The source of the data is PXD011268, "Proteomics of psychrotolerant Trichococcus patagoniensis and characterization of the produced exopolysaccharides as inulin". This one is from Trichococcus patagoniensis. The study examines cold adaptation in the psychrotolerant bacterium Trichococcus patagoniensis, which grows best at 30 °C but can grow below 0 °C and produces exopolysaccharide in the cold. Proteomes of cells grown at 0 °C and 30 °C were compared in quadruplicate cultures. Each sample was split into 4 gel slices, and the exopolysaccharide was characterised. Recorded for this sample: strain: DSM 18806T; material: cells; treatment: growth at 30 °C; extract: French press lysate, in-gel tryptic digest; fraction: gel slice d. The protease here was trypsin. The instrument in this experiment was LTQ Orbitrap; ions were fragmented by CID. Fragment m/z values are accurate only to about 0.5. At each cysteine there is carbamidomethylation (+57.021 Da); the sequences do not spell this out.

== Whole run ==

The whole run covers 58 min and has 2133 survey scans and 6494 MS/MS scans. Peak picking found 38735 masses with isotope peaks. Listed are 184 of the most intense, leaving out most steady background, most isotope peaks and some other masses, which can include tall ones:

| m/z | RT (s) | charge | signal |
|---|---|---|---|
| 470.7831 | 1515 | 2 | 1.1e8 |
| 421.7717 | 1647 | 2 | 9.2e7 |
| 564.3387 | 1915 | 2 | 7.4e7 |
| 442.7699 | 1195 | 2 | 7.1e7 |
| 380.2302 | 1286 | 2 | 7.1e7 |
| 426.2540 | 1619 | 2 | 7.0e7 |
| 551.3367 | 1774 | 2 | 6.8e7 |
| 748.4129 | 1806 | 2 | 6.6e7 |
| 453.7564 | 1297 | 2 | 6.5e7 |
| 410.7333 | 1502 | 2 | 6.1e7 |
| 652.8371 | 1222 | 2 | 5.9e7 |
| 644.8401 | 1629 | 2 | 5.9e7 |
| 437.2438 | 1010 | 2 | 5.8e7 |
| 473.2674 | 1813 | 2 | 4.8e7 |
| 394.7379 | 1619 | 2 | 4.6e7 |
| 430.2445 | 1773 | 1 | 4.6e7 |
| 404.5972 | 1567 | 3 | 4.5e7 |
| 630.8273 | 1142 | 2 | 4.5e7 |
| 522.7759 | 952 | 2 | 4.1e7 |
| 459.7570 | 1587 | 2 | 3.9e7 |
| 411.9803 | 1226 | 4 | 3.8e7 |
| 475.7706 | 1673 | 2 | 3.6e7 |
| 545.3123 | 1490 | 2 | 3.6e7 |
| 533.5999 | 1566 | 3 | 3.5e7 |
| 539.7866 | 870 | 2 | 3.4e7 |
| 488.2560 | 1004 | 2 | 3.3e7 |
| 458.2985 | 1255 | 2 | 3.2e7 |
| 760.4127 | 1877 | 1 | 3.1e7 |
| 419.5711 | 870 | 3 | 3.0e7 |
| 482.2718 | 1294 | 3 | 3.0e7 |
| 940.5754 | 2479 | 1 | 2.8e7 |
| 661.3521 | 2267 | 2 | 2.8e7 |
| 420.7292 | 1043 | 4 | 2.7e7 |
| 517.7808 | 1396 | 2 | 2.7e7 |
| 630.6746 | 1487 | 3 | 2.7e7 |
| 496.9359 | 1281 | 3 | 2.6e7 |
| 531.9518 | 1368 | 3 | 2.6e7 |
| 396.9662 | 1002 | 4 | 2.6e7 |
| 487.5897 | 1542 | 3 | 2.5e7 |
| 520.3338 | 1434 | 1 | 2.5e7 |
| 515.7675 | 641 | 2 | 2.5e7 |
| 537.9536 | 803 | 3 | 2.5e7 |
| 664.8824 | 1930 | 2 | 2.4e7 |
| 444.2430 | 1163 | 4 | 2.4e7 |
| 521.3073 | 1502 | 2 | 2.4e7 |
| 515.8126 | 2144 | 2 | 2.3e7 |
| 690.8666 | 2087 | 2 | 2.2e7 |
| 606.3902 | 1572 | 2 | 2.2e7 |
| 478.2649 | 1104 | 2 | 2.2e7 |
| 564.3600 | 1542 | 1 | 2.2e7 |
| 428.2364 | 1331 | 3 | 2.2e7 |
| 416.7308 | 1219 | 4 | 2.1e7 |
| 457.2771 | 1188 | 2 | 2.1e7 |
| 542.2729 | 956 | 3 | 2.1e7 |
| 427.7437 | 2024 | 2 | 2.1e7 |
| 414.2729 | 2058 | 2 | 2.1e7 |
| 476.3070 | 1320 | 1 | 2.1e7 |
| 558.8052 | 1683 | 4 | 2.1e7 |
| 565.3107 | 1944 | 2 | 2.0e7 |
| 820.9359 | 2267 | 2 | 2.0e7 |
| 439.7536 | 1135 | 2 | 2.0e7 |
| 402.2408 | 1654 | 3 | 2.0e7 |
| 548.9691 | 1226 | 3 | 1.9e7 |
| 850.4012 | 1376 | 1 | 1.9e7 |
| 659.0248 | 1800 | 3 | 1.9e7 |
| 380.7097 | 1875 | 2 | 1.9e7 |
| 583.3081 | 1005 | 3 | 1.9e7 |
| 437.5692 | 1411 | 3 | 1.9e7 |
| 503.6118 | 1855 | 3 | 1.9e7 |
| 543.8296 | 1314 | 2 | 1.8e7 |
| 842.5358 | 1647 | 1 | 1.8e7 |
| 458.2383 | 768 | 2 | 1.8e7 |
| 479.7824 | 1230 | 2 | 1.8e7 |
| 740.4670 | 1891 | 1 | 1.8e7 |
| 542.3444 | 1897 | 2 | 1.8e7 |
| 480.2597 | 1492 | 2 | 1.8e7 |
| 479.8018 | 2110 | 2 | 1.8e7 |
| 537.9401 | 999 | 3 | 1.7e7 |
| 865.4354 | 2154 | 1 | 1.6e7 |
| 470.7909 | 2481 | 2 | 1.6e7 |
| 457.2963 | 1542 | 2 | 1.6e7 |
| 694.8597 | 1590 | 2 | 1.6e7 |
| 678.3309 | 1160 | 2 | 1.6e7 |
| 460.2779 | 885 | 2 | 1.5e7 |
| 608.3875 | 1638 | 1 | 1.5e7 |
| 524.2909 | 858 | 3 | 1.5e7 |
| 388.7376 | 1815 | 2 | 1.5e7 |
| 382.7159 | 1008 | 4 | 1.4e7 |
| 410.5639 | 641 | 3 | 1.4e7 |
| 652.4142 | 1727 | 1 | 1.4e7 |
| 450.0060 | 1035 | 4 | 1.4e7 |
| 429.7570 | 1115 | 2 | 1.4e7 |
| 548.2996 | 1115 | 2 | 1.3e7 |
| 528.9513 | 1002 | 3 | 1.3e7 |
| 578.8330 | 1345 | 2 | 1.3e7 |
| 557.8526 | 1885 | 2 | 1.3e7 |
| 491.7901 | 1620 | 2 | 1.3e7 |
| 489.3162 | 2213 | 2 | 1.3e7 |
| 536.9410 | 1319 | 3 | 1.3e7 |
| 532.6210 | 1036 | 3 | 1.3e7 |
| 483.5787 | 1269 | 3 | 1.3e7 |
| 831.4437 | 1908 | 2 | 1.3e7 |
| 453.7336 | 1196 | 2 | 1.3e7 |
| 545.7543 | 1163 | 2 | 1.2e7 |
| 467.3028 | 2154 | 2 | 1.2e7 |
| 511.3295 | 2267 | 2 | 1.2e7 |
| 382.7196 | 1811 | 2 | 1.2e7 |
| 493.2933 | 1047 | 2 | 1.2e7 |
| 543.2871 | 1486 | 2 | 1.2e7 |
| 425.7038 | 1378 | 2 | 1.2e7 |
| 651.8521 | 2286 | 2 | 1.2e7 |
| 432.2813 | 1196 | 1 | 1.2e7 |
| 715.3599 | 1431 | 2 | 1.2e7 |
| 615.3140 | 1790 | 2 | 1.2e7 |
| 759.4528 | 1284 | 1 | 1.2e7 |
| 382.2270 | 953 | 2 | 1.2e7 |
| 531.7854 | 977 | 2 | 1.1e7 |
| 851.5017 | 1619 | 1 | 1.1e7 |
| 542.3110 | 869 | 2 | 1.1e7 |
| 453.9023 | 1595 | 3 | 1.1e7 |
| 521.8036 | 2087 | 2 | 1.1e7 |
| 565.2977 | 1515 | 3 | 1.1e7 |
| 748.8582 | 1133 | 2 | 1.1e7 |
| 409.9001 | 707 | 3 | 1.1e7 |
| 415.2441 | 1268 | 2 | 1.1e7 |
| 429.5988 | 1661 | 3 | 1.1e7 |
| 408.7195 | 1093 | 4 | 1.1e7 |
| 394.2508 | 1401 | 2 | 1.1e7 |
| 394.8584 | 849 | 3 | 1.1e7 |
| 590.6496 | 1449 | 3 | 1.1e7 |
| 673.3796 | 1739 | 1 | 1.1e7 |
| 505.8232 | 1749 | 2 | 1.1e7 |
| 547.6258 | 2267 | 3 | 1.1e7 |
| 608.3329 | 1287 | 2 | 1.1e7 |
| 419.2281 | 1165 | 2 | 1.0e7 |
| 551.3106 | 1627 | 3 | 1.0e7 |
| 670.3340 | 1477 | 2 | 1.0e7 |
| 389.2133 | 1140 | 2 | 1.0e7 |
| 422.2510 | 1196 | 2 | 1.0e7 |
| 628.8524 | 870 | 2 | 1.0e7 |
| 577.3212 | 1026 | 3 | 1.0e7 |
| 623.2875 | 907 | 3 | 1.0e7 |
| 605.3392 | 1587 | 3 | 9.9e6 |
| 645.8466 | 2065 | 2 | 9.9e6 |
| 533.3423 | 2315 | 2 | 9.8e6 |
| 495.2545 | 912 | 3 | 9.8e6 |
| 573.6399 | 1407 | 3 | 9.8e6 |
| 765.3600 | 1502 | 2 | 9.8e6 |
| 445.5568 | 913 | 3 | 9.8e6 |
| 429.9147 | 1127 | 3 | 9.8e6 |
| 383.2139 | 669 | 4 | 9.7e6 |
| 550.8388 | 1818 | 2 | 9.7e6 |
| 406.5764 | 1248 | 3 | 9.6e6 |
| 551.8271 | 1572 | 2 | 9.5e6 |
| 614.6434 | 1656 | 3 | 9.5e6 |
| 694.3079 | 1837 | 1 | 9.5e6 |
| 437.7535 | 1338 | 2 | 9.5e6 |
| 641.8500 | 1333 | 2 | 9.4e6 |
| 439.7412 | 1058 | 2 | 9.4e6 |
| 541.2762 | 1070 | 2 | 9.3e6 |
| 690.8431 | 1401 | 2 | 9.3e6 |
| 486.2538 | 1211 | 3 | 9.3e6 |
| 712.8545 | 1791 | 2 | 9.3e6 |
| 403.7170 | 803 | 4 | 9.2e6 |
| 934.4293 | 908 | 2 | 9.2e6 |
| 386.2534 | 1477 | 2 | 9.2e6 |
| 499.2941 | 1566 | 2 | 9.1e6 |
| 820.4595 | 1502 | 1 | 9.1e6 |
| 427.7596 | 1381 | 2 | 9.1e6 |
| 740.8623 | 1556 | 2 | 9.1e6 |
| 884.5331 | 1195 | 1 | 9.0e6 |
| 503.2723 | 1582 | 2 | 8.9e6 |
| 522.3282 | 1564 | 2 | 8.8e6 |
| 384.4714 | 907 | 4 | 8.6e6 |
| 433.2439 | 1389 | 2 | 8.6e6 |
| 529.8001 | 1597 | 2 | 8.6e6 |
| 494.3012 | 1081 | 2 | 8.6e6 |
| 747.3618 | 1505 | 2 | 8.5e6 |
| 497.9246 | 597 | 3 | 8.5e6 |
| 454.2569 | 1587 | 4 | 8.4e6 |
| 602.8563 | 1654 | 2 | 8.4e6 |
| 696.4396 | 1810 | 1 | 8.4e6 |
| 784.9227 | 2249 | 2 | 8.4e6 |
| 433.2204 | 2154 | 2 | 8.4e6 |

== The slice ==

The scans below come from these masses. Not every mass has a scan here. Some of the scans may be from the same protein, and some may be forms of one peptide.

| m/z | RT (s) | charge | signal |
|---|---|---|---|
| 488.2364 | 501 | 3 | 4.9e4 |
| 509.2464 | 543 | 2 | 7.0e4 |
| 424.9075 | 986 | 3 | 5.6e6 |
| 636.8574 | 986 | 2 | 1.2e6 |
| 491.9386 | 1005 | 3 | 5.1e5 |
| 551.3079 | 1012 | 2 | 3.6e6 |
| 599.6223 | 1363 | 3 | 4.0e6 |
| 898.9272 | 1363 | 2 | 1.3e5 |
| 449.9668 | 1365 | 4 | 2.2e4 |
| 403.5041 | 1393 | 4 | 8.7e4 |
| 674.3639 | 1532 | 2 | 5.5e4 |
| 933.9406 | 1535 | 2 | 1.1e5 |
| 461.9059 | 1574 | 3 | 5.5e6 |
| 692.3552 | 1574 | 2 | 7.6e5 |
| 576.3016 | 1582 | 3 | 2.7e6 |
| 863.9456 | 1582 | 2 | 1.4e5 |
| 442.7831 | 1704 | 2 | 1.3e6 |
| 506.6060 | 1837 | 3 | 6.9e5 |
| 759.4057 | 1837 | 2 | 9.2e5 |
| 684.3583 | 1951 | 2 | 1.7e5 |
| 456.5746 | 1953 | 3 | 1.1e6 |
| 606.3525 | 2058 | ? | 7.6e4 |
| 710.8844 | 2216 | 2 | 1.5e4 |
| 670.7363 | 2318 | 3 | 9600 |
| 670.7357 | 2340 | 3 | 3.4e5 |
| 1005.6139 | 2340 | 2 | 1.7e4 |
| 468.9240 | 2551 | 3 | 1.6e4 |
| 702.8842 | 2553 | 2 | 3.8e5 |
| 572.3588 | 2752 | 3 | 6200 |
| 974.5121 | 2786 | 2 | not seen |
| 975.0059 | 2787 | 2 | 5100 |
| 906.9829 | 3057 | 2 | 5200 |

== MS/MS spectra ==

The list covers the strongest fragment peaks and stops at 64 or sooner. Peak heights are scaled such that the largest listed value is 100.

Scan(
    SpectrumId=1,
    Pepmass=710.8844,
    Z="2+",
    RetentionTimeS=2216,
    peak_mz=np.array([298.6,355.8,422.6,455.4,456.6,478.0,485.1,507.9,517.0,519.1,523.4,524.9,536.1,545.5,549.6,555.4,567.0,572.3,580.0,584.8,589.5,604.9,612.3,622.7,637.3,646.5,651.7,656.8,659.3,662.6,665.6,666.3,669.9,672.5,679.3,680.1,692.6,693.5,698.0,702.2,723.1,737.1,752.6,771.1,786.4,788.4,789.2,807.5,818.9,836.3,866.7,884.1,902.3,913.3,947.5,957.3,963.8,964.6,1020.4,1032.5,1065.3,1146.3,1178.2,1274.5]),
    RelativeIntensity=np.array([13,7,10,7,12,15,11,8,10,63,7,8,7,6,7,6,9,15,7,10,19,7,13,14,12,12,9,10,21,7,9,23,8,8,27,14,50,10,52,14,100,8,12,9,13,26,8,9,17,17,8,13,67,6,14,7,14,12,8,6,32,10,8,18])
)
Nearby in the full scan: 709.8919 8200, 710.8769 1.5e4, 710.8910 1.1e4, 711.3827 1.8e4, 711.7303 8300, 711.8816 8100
Leading candidate: ELLTQLGM[+15.9949]PFQK [0.99]
From: Large ribosomal subunit protein uL5 (rplE, A0A2T5IP92)
Interpreted peaks: b3 355.8; y4 519.1; b5-H2O 567.0; y11^2+ 646.5; y5 666.3; b6 698.0; y6 723.1; b7-H2O 737.1; y7 836.3; b8 902.3; y9 1065.3; b10 1146.3; b11 1274.5

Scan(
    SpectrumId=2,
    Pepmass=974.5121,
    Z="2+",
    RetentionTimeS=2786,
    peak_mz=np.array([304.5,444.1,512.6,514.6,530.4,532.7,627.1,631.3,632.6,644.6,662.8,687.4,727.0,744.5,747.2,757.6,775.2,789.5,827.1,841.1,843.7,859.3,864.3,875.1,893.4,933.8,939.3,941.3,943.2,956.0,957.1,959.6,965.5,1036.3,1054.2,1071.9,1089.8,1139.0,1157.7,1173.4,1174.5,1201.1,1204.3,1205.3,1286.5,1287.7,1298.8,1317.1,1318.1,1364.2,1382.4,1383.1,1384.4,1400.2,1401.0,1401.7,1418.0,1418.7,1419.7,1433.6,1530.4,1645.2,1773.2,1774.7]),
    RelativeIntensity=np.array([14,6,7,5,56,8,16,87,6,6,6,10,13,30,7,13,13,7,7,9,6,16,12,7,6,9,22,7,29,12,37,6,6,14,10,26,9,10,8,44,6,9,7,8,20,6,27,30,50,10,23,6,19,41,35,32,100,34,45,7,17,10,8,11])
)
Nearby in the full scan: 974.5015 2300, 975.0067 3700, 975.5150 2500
Leading candidate: LSNLSFLSINDLTPEER [0.99]
From: Uncharacterized protein (C8U37_10634, A0A2T5IM57)
Interpreted peaks: y4 530.4; y5 631.3; y6 744.5; b7 775.2; y7 859.3; prec-H2O^2+ 965.5; b10 1089.8; y10 1173.4; y10 isotope 1174.5; y11 1286.5; y11 isotope 1287.7; b13-NH3 1401.7; y12 1433.6

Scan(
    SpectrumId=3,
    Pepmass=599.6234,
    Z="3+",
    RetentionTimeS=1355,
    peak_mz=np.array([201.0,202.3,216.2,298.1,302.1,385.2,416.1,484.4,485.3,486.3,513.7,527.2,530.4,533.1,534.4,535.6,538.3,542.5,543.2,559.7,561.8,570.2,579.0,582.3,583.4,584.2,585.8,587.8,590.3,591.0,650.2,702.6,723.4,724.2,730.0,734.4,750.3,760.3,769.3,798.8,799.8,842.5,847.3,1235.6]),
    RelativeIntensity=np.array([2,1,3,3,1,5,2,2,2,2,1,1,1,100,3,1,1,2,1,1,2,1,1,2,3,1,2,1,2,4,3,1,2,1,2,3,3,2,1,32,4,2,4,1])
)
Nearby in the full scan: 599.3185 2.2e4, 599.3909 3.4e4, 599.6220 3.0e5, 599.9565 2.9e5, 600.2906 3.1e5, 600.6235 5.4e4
Leading candidate: LSPSIDENDFQTKM[+15.9949]R [0.90]
From: Translation initiation factor IF-3 (infC, A0A2T5IQY1)
Interpreted peaks: b3 298.1; b4 385.2; y13^3+ 533.1; y10^2+ 650.2; y12^2+ 750.3; y13^2+ 798.8

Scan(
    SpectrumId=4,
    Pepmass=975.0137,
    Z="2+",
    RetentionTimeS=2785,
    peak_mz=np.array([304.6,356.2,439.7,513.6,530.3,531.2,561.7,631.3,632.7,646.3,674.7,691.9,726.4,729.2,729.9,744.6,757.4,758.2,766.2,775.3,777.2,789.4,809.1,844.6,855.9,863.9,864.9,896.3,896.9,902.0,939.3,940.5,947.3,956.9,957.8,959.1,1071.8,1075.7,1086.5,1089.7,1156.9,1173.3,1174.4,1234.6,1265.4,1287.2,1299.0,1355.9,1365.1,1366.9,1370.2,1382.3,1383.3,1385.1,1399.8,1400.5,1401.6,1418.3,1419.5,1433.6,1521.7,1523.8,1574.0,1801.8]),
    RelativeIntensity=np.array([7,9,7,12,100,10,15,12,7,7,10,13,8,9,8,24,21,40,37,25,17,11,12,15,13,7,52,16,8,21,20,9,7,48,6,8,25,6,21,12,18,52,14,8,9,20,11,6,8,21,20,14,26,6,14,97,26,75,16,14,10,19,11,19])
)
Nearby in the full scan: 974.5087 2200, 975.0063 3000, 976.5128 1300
Leading candidate: LSNLSFLSINDLTPEER via the M+1 peak [0.99]
From: Uncharacterized protein (C8U37_10634, A0A2T5IM57)
Interpreted peaks: y4 530.3; y4 isotope 531.2; y5 631.3; y6-H2O 726.4; b7-H2O 757.4; b7-NH3 758.2; b7 775.3; y9 1086.5; b10 1089.7; y10 1173.3; y10 isotope 1174.4; y12 1433.6

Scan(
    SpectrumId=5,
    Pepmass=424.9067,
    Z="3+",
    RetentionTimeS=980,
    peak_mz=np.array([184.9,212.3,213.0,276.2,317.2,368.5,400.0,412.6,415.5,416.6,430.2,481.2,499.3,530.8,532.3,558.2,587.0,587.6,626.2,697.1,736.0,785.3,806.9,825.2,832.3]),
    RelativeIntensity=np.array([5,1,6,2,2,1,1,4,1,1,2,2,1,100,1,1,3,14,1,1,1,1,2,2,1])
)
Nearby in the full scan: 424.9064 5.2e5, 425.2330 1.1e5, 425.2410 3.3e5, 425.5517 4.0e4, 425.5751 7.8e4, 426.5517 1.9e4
Leading candidate: VIVEVAKEEEK [0.99]
From: Co-chaperonin GroES (groES, A0A2T5I8C8)
Interpreted peaks: a2 184.9; b2 213.0; y8^2+ 481.2; y9^2+ 530.8; y10^2+ 587.6

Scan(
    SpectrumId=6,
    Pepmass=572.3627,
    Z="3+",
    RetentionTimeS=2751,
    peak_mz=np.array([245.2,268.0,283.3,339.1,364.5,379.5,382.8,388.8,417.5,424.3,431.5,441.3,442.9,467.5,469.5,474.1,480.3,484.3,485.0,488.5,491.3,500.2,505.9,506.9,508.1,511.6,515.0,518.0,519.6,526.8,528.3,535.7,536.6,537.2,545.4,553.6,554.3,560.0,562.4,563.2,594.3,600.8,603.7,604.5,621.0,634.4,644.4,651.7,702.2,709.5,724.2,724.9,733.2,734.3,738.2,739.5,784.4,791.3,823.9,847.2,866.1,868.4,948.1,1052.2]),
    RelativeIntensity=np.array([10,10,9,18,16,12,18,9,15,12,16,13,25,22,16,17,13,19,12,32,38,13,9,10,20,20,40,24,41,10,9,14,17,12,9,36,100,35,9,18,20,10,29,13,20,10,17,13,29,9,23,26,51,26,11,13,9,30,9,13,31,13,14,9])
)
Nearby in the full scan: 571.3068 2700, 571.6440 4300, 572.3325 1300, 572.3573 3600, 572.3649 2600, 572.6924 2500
Leading candidate: no confident match

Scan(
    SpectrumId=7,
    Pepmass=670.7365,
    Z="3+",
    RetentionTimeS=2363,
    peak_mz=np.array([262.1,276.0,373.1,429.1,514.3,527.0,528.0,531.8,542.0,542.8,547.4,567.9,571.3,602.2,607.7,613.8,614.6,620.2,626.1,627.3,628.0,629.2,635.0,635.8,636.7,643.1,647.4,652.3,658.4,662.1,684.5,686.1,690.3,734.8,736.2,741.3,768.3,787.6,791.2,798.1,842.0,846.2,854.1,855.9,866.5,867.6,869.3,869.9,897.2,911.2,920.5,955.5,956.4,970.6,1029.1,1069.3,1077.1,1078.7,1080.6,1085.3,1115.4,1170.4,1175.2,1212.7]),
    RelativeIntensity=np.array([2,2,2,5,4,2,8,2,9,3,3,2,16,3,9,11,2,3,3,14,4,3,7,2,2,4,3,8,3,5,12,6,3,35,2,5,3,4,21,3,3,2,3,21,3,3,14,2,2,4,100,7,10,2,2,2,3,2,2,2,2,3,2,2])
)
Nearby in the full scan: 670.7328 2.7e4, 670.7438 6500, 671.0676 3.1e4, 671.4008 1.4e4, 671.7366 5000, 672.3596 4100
Leading candidate: AVEELTLISGQKPVITLAK [0.99]
From: Large ribosomal subunit protein uL5 (rplE, A0A2T5IP92)
Interpreted peaks: b4 429.1; y10^2+ or y15^3+ 528.0; b5 542.0; y11^2+ or b11^2+ 571.3; y17^3+ 613.8; y12^2+ 628.0; b6 643.1; y13^2+ 684.5; y14^2+ 734.8; y7 741.3; y15^2+ 791.2; y16^2+ 855.9; b8 or y8 869.3; y17^2+ 920.5; b9 956.4

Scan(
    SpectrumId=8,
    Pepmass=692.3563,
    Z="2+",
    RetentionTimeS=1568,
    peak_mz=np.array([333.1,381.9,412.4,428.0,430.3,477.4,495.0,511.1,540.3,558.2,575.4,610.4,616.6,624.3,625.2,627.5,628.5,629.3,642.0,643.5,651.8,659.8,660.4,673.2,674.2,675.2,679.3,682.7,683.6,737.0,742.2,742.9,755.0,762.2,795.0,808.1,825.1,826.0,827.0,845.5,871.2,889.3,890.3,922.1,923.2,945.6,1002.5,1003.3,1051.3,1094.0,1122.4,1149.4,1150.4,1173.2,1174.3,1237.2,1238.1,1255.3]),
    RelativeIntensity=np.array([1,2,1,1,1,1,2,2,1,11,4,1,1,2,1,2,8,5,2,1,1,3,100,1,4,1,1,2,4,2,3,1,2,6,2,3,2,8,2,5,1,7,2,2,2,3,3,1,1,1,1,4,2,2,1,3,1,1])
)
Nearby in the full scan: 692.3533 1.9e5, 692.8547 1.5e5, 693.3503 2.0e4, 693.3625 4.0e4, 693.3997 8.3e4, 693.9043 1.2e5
Leading candidate: SM[+15.9949]FLM[+15.9949]LAPKADK [0.99]
From: Translation initiation factor IF-3 (infC, A0A2T5IQY1)
Interpreted peaks: y5 558.2; y10^2+ 575.4; y7 742.2; b6 755.0; b7-H2O 808.1; b7 826.0; b7 isotope 827.0; y8 889.3; y8 isotope 890.3; y9 1002.5; y9 isotope 1003.3; y10 1149.4; y10 isotope 1150.4; b11 1237.2; b11 isotope 1238.1

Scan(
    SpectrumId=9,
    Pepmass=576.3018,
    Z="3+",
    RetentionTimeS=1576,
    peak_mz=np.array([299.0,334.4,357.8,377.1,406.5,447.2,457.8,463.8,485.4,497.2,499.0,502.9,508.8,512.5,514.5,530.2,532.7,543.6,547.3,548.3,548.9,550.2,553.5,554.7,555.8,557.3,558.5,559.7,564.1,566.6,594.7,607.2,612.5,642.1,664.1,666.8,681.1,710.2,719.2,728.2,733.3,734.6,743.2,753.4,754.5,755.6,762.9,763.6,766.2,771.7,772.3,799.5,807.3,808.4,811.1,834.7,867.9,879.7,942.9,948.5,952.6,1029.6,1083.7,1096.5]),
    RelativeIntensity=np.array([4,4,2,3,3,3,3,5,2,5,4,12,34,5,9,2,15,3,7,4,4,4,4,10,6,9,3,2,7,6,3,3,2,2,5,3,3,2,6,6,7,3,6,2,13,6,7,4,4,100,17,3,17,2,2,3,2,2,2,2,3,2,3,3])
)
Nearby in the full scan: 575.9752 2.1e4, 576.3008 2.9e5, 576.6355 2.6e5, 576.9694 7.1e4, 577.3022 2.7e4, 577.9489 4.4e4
Leading candidate: LASELTDVSTIESHPK [0.99]
From: Translation initiation factor IF-3 (infC, A0A2T5IQY1)
Interpreted peaks: b10^2+ 508.8; b5 514.5; y15-H2O^3+ 532.7; y10^2+ or b11-H2O^2+ 557.3; y14^2+ 771.7; y15^2+ 807.3

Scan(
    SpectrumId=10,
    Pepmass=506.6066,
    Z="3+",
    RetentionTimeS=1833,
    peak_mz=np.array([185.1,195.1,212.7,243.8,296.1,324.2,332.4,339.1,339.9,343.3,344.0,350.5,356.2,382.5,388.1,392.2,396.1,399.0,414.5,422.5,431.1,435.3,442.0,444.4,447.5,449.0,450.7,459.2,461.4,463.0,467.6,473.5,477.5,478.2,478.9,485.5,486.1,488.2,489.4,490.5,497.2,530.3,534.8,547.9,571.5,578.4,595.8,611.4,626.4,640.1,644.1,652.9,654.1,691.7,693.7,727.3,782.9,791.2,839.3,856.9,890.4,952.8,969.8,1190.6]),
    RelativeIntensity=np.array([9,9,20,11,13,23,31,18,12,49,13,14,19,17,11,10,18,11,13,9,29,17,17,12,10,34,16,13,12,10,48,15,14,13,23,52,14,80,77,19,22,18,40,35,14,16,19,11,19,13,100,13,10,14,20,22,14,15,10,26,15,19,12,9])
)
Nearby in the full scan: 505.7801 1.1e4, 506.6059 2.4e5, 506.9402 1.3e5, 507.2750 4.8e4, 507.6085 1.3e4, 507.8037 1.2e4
Leading candidate: IVINMGVGDAVSNTK [0.90]
From: Large ribosomal subunit protein uL5 (rplE, A0A2T5IP92)
Interpreted peaks: y3-H2O 344.0; y8^2+ 396.1; y4 449.0; b10^2+ 485.5; b11^2+ 534.8; y5 547.9; b12^2+ 578.4; y13-H2O^2+ 644.1; b7 727.3; y8 791.2; y9 890.4

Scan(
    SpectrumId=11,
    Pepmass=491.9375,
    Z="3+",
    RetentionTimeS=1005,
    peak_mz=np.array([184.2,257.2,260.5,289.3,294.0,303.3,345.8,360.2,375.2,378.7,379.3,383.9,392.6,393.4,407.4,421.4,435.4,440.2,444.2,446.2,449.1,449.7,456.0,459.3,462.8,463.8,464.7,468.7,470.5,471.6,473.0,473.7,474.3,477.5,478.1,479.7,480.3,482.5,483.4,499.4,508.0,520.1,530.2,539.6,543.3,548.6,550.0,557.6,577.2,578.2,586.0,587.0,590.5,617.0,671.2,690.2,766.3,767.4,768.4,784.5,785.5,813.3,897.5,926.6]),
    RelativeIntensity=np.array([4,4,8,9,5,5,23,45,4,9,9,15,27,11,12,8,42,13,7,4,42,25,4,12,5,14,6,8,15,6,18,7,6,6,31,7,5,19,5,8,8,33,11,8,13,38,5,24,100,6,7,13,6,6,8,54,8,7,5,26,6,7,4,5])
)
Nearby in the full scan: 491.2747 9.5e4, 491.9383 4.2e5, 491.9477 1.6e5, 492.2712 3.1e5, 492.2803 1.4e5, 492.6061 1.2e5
Leading candidate: EKSQTGTVIAVGAGR [0.75]
From: Co-chaperonin GroES (groES, A0A2T5I8C8), if the peptide is right
Interpreted peaks: y3 303.3; y4 360.2; b8-H2O^2+ 407.4; y14^3+ 449.1; y5 459.3; b9-H2O^2+ 463.8; b9^2+ or b4 473.0; y6 530.2; b11^2+ 557.6

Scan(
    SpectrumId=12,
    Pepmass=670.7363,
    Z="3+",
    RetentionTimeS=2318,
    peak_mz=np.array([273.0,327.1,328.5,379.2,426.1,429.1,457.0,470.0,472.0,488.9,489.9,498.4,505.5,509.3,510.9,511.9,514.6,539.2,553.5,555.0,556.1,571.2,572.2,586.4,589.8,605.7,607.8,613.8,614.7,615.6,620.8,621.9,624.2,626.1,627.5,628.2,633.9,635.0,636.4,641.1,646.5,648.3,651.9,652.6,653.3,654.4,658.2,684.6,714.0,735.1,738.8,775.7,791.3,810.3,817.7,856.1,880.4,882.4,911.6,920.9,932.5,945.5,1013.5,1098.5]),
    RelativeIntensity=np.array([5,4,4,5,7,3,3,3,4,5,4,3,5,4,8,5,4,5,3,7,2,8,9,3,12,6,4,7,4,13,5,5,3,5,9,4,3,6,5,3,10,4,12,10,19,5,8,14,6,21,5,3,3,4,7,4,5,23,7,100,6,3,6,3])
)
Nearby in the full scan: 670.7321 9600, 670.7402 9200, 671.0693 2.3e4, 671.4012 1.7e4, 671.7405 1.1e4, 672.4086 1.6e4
The same precursor as scan 7. Recurring here: that scan's b4, y13^2+, y14^2+, y16^2+ and y17^2+.
Leading candidate: AVEELTLISGQKPVITLAK [0.99]
From: Large ribosomal subunit protein uL5 (rplE, A0A2T5IP92)
Interpreted peaks: b4 429.1; y13^2+ 684.6; y14^2+ 735.1; y16^2+ 856.1; y17^2+ 920.9; b10 1013.5

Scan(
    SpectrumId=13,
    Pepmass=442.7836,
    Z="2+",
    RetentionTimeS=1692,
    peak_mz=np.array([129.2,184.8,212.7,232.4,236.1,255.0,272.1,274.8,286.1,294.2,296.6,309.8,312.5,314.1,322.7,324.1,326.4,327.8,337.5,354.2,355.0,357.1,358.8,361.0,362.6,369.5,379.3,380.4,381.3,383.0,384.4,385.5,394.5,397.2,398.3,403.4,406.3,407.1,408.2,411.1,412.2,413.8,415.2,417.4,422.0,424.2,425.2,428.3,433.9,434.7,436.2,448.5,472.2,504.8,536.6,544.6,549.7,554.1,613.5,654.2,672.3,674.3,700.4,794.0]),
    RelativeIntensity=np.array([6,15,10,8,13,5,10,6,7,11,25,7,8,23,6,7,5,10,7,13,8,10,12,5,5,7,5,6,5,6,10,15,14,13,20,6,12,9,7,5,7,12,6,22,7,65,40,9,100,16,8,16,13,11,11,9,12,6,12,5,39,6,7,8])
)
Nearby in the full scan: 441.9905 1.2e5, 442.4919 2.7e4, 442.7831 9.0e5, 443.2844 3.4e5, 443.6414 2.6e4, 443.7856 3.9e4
Leading candidate: LVTVSLPR [0.95]
From: Large ribosomal subunit protein uL5 (rplE, A0A2T5IP92)
Interpreted peaks: y2-NH3 255.0; y2 272.1; b3 314.1; prec-H2O^2+ 433.9; y4 472.2; y5-NH3 554.1; b6 613.5; y6-H2O 654.2; y6 672.3

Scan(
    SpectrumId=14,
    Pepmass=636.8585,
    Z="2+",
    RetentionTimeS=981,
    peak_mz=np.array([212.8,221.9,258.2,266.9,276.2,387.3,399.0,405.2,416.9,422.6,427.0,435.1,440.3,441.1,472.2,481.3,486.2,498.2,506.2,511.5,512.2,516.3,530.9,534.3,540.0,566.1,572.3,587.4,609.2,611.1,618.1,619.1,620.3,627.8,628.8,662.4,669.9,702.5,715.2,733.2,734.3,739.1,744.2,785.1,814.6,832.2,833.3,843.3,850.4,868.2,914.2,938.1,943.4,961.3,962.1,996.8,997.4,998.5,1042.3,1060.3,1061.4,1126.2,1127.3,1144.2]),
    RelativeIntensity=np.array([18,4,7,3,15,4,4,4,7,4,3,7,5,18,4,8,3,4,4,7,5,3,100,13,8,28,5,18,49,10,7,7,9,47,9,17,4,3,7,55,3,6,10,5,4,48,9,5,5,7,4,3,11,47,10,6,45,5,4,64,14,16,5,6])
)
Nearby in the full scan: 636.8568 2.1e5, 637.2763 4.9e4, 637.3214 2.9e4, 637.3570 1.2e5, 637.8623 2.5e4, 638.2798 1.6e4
The same neutral mass as scan 5, at another charge and at about the same time. The peaks in common include that scan's b2, y8^2+, y9^2+ and y10^2+.
Leading candidate: VIVEVAKEEEK [0.99]
From: Co-chaperonin GroES (groES, A0A2T5I8C8)
Interpreted peaks: b2 212.8; y2 276.2; b4 441.1; y8^2+ 481.3; a5 512.2; y9^2+ 530.9; y4 534.3; b5 540.0; y10^2+ 587.4; b6 611.1; prec-H2O^2+ 627.8; y5 662.4; y6-H2O 715.2; y6 733.2; y6 isotope 734.3; b7 739.1; y7 832.2; y7 isotope 833.3; b8-H2O 850.4; b8 868.2; y8-H2O 943.4; y8 961.3; y8 isotope 962.1; b9 997.4; b9 isotope 998.5; y9-H2O 1042.3; y9 1060.3; y9 isotope 1061.4

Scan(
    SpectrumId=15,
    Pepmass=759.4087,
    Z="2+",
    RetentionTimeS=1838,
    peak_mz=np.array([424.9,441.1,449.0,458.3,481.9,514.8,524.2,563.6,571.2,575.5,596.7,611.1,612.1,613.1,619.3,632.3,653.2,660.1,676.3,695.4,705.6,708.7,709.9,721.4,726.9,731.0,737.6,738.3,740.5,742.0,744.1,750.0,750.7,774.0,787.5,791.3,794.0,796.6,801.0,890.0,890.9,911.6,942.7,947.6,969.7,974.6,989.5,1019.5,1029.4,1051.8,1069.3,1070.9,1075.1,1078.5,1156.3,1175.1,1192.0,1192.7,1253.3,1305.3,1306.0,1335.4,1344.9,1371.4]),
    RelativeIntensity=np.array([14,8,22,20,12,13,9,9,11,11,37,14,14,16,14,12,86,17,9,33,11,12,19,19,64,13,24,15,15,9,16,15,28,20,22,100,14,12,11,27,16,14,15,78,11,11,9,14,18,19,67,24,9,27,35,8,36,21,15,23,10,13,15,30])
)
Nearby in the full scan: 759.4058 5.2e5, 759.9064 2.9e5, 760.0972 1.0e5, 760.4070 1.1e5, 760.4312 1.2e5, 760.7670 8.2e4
Leading candidate: IVINMGVGDAVSNTK [0.99]
From: Large ribosomal subunit protein uL5 (rplE, A0A2T5IP92)
Interpreted peaks: y4 449.0; b5 571.2; y12^2+ 596.7; b6-NH3 611.1; y6 619.3; y13^2+ 653.2; y8 791.3; y10 947.6; b11 1069.3; y11 1078.5; b12 1156.3; y13 1305.3; b14 1371.4

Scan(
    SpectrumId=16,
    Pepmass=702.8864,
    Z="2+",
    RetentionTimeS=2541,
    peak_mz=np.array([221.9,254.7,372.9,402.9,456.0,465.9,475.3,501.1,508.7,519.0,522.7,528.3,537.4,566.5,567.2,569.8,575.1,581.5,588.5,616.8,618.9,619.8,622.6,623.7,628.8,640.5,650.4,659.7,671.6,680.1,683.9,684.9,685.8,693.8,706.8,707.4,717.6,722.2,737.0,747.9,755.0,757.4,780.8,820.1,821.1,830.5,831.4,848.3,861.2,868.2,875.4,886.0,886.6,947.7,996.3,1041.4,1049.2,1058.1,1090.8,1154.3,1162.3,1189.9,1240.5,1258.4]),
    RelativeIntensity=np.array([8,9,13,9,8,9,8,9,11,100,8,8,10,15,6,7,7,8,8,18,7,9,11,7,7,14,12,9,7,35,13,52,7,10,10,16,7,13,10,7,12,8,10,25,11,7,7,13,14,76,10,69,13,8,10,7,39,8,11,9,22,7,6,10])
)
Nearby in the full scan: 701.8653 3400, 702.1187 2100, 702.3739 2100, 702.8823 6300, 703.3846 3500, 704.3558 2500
Compared with scan 1, this peptide measures about 16.00 Da lighter. Shared peaks include scan 1's y4. Moved by the same mass: scan 1's b8 to 886.0, b11 to 1258.4, y7 to 820.1, y9 to 1049.2.
Leading candidate: ELLTQLGMPFQK [0.99]
From: Large ribosomal subunit protein uL5 (rplE, A0A2T5IP92)
Interpreted peaks: y4-H2O 501.1; y4 519.0; b5-H2O 567.2; y10^2+ 581.5; b6-H2O 680.1; prec-H2O^2+ 693.8; b7 755.0; y7 820.1; y7 isotope 821.1; b8-H2O 868.2; b8 886.0; y9 1049.2; y10 1162.3; b11-H2O 1240.5; b11 1258.4

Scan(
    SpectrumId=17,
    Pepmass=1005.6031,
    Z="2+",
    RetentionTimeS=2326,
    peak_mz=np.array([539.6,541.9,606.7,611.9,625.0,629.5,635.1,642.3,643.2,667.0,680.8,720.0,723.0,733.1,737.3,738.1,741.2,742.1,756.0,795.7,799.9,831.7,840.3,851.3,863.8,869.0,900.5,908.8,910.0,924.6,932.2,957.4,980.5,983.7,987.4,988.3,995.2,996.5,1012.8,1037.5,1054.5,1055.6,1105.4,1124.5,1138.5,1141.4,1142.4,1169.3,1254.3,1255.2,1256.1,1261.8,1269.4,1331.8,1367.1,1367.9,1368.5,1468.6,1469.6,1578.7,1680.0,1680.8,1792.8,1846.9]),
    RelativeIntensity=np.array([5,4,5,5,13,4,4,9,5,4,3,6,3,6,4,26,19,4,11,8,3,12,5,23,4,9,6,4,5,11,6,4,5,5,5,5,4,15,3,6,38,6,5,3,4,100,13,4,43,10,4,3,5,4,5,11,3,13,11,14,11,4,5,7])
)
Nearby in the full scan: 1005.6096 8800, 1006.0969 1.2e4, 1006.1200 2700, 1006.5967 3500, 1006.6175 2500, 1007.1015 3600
Leading candidate: AVEELTLISGQKPVITLAK [0.99]
From: Large ribosomal subunit protein uL5 (rplE, A0A2T5IP92)
Interpreted peaks: b5 541.9; b6-H2O 625.0; b7-H2O 738.1; y7 741.2; y7 isotope 742.1; b7 756.0; b8-H2O or y8-H2O 851.3; y9-NH3 980.5; prec-H2O^2+ 996.5; y10-NH3 1037.5; y10 1054.5; y10 isotope 1055.6; y11 or b11 1141.4; y12 1254.3; y12 isotope 1255.2; b12 1269.4; y13 1367.9; y14 1468.6; y14 isotope 1469.6; b15 1578.7; b16 1680.0; b17 1792.8; b18-NH3 1846.9

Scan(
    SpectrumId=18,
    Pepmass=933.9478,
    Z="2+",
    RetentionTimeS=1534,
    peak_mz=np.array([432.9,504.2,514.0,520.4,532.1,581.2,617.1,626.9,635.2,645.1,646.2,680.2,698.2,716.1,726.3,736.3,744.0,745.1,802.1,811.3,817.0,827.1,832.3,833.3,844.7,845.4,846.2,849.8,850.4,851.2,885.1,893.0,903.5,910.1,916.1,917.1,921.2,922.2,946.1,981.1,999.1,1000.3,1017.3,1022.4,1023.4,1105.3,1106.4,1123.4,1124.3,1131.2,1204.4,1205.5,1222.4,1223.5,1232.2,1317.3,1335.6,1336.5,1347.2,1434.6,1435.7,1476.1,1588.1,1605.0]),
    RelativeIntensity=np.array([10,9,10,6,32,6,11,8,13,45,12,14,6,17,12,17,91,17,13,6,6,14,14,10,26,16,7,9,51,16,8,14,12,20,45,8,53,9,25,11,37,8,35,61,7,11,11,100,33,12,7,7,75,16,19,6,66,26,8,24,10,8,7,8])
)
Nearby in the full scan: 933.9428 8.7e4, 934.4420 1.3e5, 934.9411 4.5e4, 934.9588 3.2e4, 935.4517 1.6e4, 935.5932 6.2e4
Leading candidate: GM[+15.9949]DIVIVTTANTDEESR [0.99]
From: Large ribosomal subunit protein uL5 (rplE, A0A2T5IP92)
Interpreted peaks: b4 432.9; a5 504.2; b5-H2O 514.0; y4 520.4; b5 532.1; a6 or y5-H2O 617.1; y5 635.2; b6 645.1; b6 isotope 646.2; b7-H2O 726.3; y6 736.3; b7 744.0; b7 isotope 745.1; y7-H2O or y15^2+ 832.3; b8 845.4; b8 isotope 846.2; y7 850.4; y8 921.2; y8 isotope 922.2; b10 1017.3; y9 1022.4; y9 isotope 1023.4; y10-H2O 1105.3; y10-NH3 1106.4; y10 1123.4; y10 isotope 1124.3; y11-NH3 1205.5; y11 1222.4; y11 isotope 1223.5; y12-H2O 1317.3; y12 1335.6; y12 isotope 1336.5; y13 1434.6; y13 isotope 1435.7

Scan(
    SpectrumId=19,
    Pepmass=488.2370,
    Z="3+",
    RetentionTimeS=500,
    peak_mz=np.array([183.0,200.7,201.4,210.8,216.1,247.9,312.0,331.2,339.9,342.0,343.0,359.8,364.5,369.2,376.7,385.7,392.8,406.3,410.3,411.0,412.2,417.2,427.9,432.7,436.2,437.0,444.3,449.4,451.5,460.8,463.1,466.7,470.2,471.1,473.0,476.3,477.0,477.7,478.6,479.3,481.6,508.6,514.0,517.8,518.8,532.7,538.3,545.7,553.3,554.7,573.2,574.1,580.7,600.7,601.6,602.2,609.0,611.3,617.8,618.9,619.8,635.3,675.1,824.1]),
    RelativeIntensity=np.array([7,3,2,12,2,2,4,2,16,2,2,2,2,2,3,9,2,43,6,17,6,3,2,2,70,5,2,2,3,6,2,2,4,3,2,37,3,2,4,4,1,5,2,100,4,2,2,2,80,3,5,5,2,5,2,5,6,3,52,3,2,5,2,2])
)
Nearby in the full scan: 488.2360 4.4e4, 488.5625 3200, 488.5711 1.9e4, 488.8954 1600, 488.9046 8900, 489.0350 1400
Leading candidate: EVEAYTSHDKQR [0.99]
From: Lipopolysaccharide/colanic/teichoic acid biosynthesis glycosyltransferase (C8U37_10233, A0A2T5IQ67)
Interpreted peaks: y6^2+ 385.7; b4-H2O 411.0; b4-H2O isotope 412.2; y7^2+ 436.2; y8^2+ 517.8; y9^2+ 553.3; b10^2+ 580.7; y10^2+ 617.8

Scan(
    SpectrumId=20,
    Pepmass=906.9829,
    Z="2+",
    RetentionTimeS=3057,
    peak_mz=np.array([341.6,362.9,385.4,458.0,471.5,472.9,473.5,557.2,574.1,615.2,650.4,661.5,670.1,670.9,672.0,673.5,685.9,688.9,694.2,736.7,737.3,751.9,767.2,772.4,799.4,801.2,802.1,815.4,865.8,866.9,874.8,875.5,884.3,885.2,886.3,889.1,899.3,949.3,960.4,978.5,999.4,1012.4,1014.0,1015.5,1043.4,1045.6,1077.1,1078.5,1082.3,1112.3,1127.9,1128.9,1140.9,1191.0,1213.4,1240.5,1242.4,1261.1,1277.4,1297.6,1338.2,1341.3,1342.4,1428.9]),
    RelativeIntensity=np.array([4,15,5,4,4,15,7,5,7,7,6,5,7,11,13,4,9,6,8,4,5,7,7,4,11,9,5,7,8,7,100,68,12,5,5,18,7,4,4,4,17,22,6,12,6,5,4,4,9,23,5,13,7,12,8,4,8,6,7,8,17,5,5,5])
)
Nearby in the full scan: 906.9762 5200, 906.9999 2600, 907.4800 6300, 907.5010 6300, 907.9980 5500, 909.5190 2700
Leading candidate: M[+15.9949]YDFLDKLVTVSLPR [0.90]
From: Large ribosomal subunit protein uL5 (rplE, A0A2T5IP92)
Interpreted peaks: y6 672.0; b5 685.9; y12^2+ 694.2; y13^2+ 751.9; b6 801.2; b6 isotope 802.1; y8 884.3; y8 isotope 885.2; y9 1012.4; y11 1240.5; b10 1242.4; b11 1341.3

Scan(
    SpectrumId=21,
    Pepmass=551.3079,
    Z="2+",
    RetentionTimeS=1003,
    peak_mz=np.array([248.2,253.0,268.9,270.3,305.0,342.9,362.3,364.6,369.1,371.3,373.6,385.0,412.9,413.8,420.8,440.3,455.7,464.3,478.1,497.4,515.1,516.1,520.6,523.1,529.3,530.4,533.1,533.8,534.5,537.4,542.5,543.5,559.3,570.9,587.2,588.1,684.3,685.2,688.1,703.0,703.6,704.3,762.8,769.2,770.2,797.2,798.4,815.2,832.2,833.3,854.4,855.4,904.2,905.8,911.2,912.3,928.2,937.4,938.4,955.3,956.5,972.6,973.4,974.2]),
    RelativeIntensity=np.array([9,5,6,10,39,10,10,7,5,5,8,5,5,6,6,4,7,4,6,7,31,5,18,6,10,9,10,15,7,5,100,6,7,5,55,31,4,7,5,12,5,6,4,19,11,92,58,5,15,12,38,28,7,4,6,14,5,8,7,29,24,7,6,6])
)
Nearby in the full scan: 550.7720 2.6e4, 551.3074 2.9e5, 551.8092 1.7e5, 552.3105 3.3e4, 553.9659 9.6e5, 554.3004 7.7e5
Leading candidate: LREGMPIGTK [0.99]
From: Large ribosomal subunit protein uL5 (rplE, A0A2T5IP92)
Interpreted peaks: y2 248.2; b2-NH3 253.0; y3 305.0; y5 515.1; y5 isotope 516.1; prec-H2O^2+ 542.5; b5 587.2; b6 684.3; y7-H2O 685.2; y7 703.0; b7 797.2; b7 isotope 798.4; y8-NH3 815.2; y8 832.2; b8 854.4; b9-H2O 937.4; b9 955.3

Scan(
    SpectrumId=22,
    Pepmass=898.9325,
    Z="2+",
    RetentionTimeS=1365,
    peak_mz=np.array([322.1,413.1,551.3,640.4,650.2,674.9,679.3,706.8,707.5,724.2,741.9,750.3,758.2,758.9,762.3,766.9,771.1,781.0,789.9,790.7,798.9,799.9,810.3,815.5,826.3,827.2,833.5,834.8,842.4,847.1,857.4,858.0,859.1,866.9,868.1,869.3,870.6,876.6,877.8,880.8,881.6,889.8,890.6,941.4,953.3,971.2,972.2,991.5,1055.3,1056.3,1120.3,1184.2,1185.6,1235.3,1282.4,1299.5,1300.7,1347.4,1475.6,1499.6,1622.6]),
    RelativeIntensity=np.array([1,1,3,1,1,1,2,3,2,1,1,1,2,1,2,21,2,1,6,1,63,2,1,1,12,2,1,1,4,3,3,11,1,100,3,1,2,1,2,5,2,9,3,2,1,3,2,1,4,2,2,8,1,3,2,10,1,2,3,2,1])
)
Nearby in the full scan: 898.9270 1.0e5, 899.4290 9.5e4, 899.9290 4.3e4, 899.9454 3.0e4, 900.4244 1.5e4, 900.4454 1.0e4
Leading candidate: LSPSIDENDFQTKM[+15.9949]R [0.99]
From: Translation initiation factor IF-3 (infC, A0A2T5IQY1)
Interpreted peaks: y4 551.3; y5 679.3; y11^2+ 706.8; y13-H2O^2+ 789.9; y13^2+ 798.9; y6 826.3; y6 isotope 827.2; y14^2+ 842.4; prec-H2O^2+ 889.8; b9 971.2; b9 isotope 972.2; y8 1055.3; y8 isotope 1056.3; y9 1184.2; y10 1299.5; y10 isotope 1300.7; b13 1475.6

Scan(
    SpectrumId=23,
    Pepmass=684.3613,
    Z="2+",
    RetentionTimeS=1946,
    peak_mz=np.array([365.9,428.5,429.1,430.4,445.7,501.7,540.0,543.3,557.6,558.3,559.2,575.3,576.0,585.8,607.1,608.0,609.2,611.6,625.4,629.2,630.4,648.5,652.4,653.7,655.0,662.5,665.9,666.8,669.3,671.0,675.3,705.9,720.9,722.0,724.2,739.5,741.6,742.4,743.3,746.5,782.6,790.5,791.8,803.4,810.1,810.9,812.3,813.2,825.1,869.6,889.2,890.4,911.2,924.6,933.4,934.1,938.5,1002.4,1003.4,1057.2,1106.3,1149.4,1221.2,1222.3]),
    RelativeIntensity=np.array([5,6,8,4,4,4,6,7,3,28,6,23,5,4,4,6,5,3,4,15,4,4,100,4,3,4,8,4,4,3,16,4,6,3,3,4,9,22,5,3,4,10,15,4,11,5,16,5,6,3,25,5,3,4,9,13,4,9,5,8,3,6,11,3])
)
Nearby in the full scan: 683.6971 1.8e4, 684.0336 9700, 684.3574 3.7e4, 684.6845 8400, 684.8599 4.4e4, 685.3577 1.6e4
Against scan 8, the neutral mass is about 15.99 Da lighter. Shared peaks include scan 8's y5, y7, y9, y10 and y10^2+. Moved by the same mass: scan 8's b7 to 810.1, b11 to 1221.2.
Leading candidate: SMFLM[+15.9949]LAPKADK [0.99]
From: Translation initiation factor IF-3 (infC, A0A2T5IQY1)
Interpreted peaks: b3 365.9; y5 558.3; y5 isotope 559.2; y10^2+ 575.3; b5-H2O 608.0; y6 629.2; y6 isotope 630.4; prec-H2O^2+ 675.3; y7-H2O 724.2; y7 742.4; y7 isotope 743.3; b7 810.1; b7 isotope 810.9; y8 or b8-H2O 889.2; y9 1002.4; y9 isotope 1003.4; b10 1106.3; y10 1149.4; b11 1221.2; b11 isotope 1222.3

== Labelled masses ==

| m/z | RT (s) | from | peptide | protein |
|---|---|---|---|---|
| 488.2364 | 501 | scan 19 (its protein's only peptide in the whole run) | EVEAYTSHDKQR | Lipopolysaccharide/colanic/teichoic acid biosynthesis glycosyltransferase (A0A2T5IQ67) (rests on one peptide) |
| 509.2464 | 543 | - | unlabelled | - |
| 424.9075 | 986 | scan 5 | VIVEVAKEEEK | groES |
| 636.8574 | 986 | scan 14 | VIVEVAKEEEK | groES |
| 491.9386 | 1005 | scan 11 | EKSQTGTVIAVGAGR (uncertain) | groES, if the peptide is right |
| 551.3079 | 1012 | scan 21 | LREGMPIGTK | rplE |
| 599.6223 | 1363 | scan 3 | LSPSIDENDFQTKM[+15.9949]R | infC |
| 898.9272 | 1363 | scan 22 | LSPSIDENDFQTKM[+15.9949]R | infC |
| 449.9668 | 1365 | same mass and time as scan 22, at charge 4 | LSPSIDENDFQTKM[+15.9949]R | infC |
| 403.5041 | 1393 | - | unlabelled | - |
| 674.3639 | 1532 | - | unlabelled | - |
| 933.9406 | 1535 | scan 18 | GM[+15.9949]DIVIVTTANTDEESR | rplE |
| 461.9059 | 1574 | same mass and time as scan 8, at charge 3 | SM[+15.9949]FLM[+15.9949]LAPKADK | infC |
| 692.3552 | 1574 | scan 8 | SM[+15.9949]FLM[+15.9949]LAPKADK | infC |
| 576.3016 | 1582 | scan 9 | LASELTDVSTIESHPK | infC |
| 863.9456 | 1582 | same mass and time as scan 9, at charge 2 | LASELTDVSTIESHPK | infC |
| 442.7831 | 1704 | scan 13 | LVTVSLPR | rplE |
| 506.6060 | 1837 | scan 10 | IVINMGVGDAVSNTK | rplE |
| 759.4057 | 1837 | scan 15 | IVINMGVGDAVSNTK | rplE |
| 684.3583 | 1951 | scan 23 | SMFLM[+15.9949]LAPKADK | infC |
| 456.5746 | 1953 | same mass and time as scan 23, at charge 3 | SMFLM[+15.9949]LAPKADK | infC |
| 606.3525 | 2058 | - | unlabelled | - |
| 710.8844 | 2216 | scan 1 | ELLTQLGM[+15.9949]PFQK | rplE |
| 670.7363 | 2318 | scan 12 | AVEELTLISGQKPVITLAK | rplE |
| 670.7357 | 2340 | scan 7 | AVEELTLISGQKPVITLAK | rplE |
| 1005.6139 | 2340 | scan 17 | AVEELTLISGQKPVITLAK | rplE |
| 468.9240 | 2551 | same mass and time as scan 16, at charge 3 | ELLTQLGMPFQK | rplE |
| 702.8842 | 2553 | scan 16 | ELLTQLGMPFQK | rplE |
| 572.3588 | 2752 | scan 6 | unlabelled | - |
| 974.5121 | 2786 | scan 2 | LSNLSFLSINDLTPEER | Uncharacterized protein (A0A2T5IM57) |
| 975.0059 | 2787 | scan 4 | LSNLSFLSINDLTPEER via the M+1 peak | Uncharacterized protein (A0A2T5IM57) |
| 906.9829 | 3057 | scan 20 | M[+15.9949]YDFLDKLVTVSLPR | rplE |

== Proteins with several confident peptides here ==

- Scans 1, 7, 10, 12, 13, 15, 16, 17, 18, 20 and 21: 7 peptides of Large ribosomal subunit protein uL5 (rplE, A0A2T5IP92). These scans cover residues 34-48, 53-71, 79-88, 96-110 and 151-179 of its 179 residues.
- Scans 3, 8, 9, 22 and 23: 3 peptides of Translation initiation factor IF-3 (infC, A0A2T5IQY1). These scans cover residues 86-100, 136-151 and 156-167 of its 167 residues.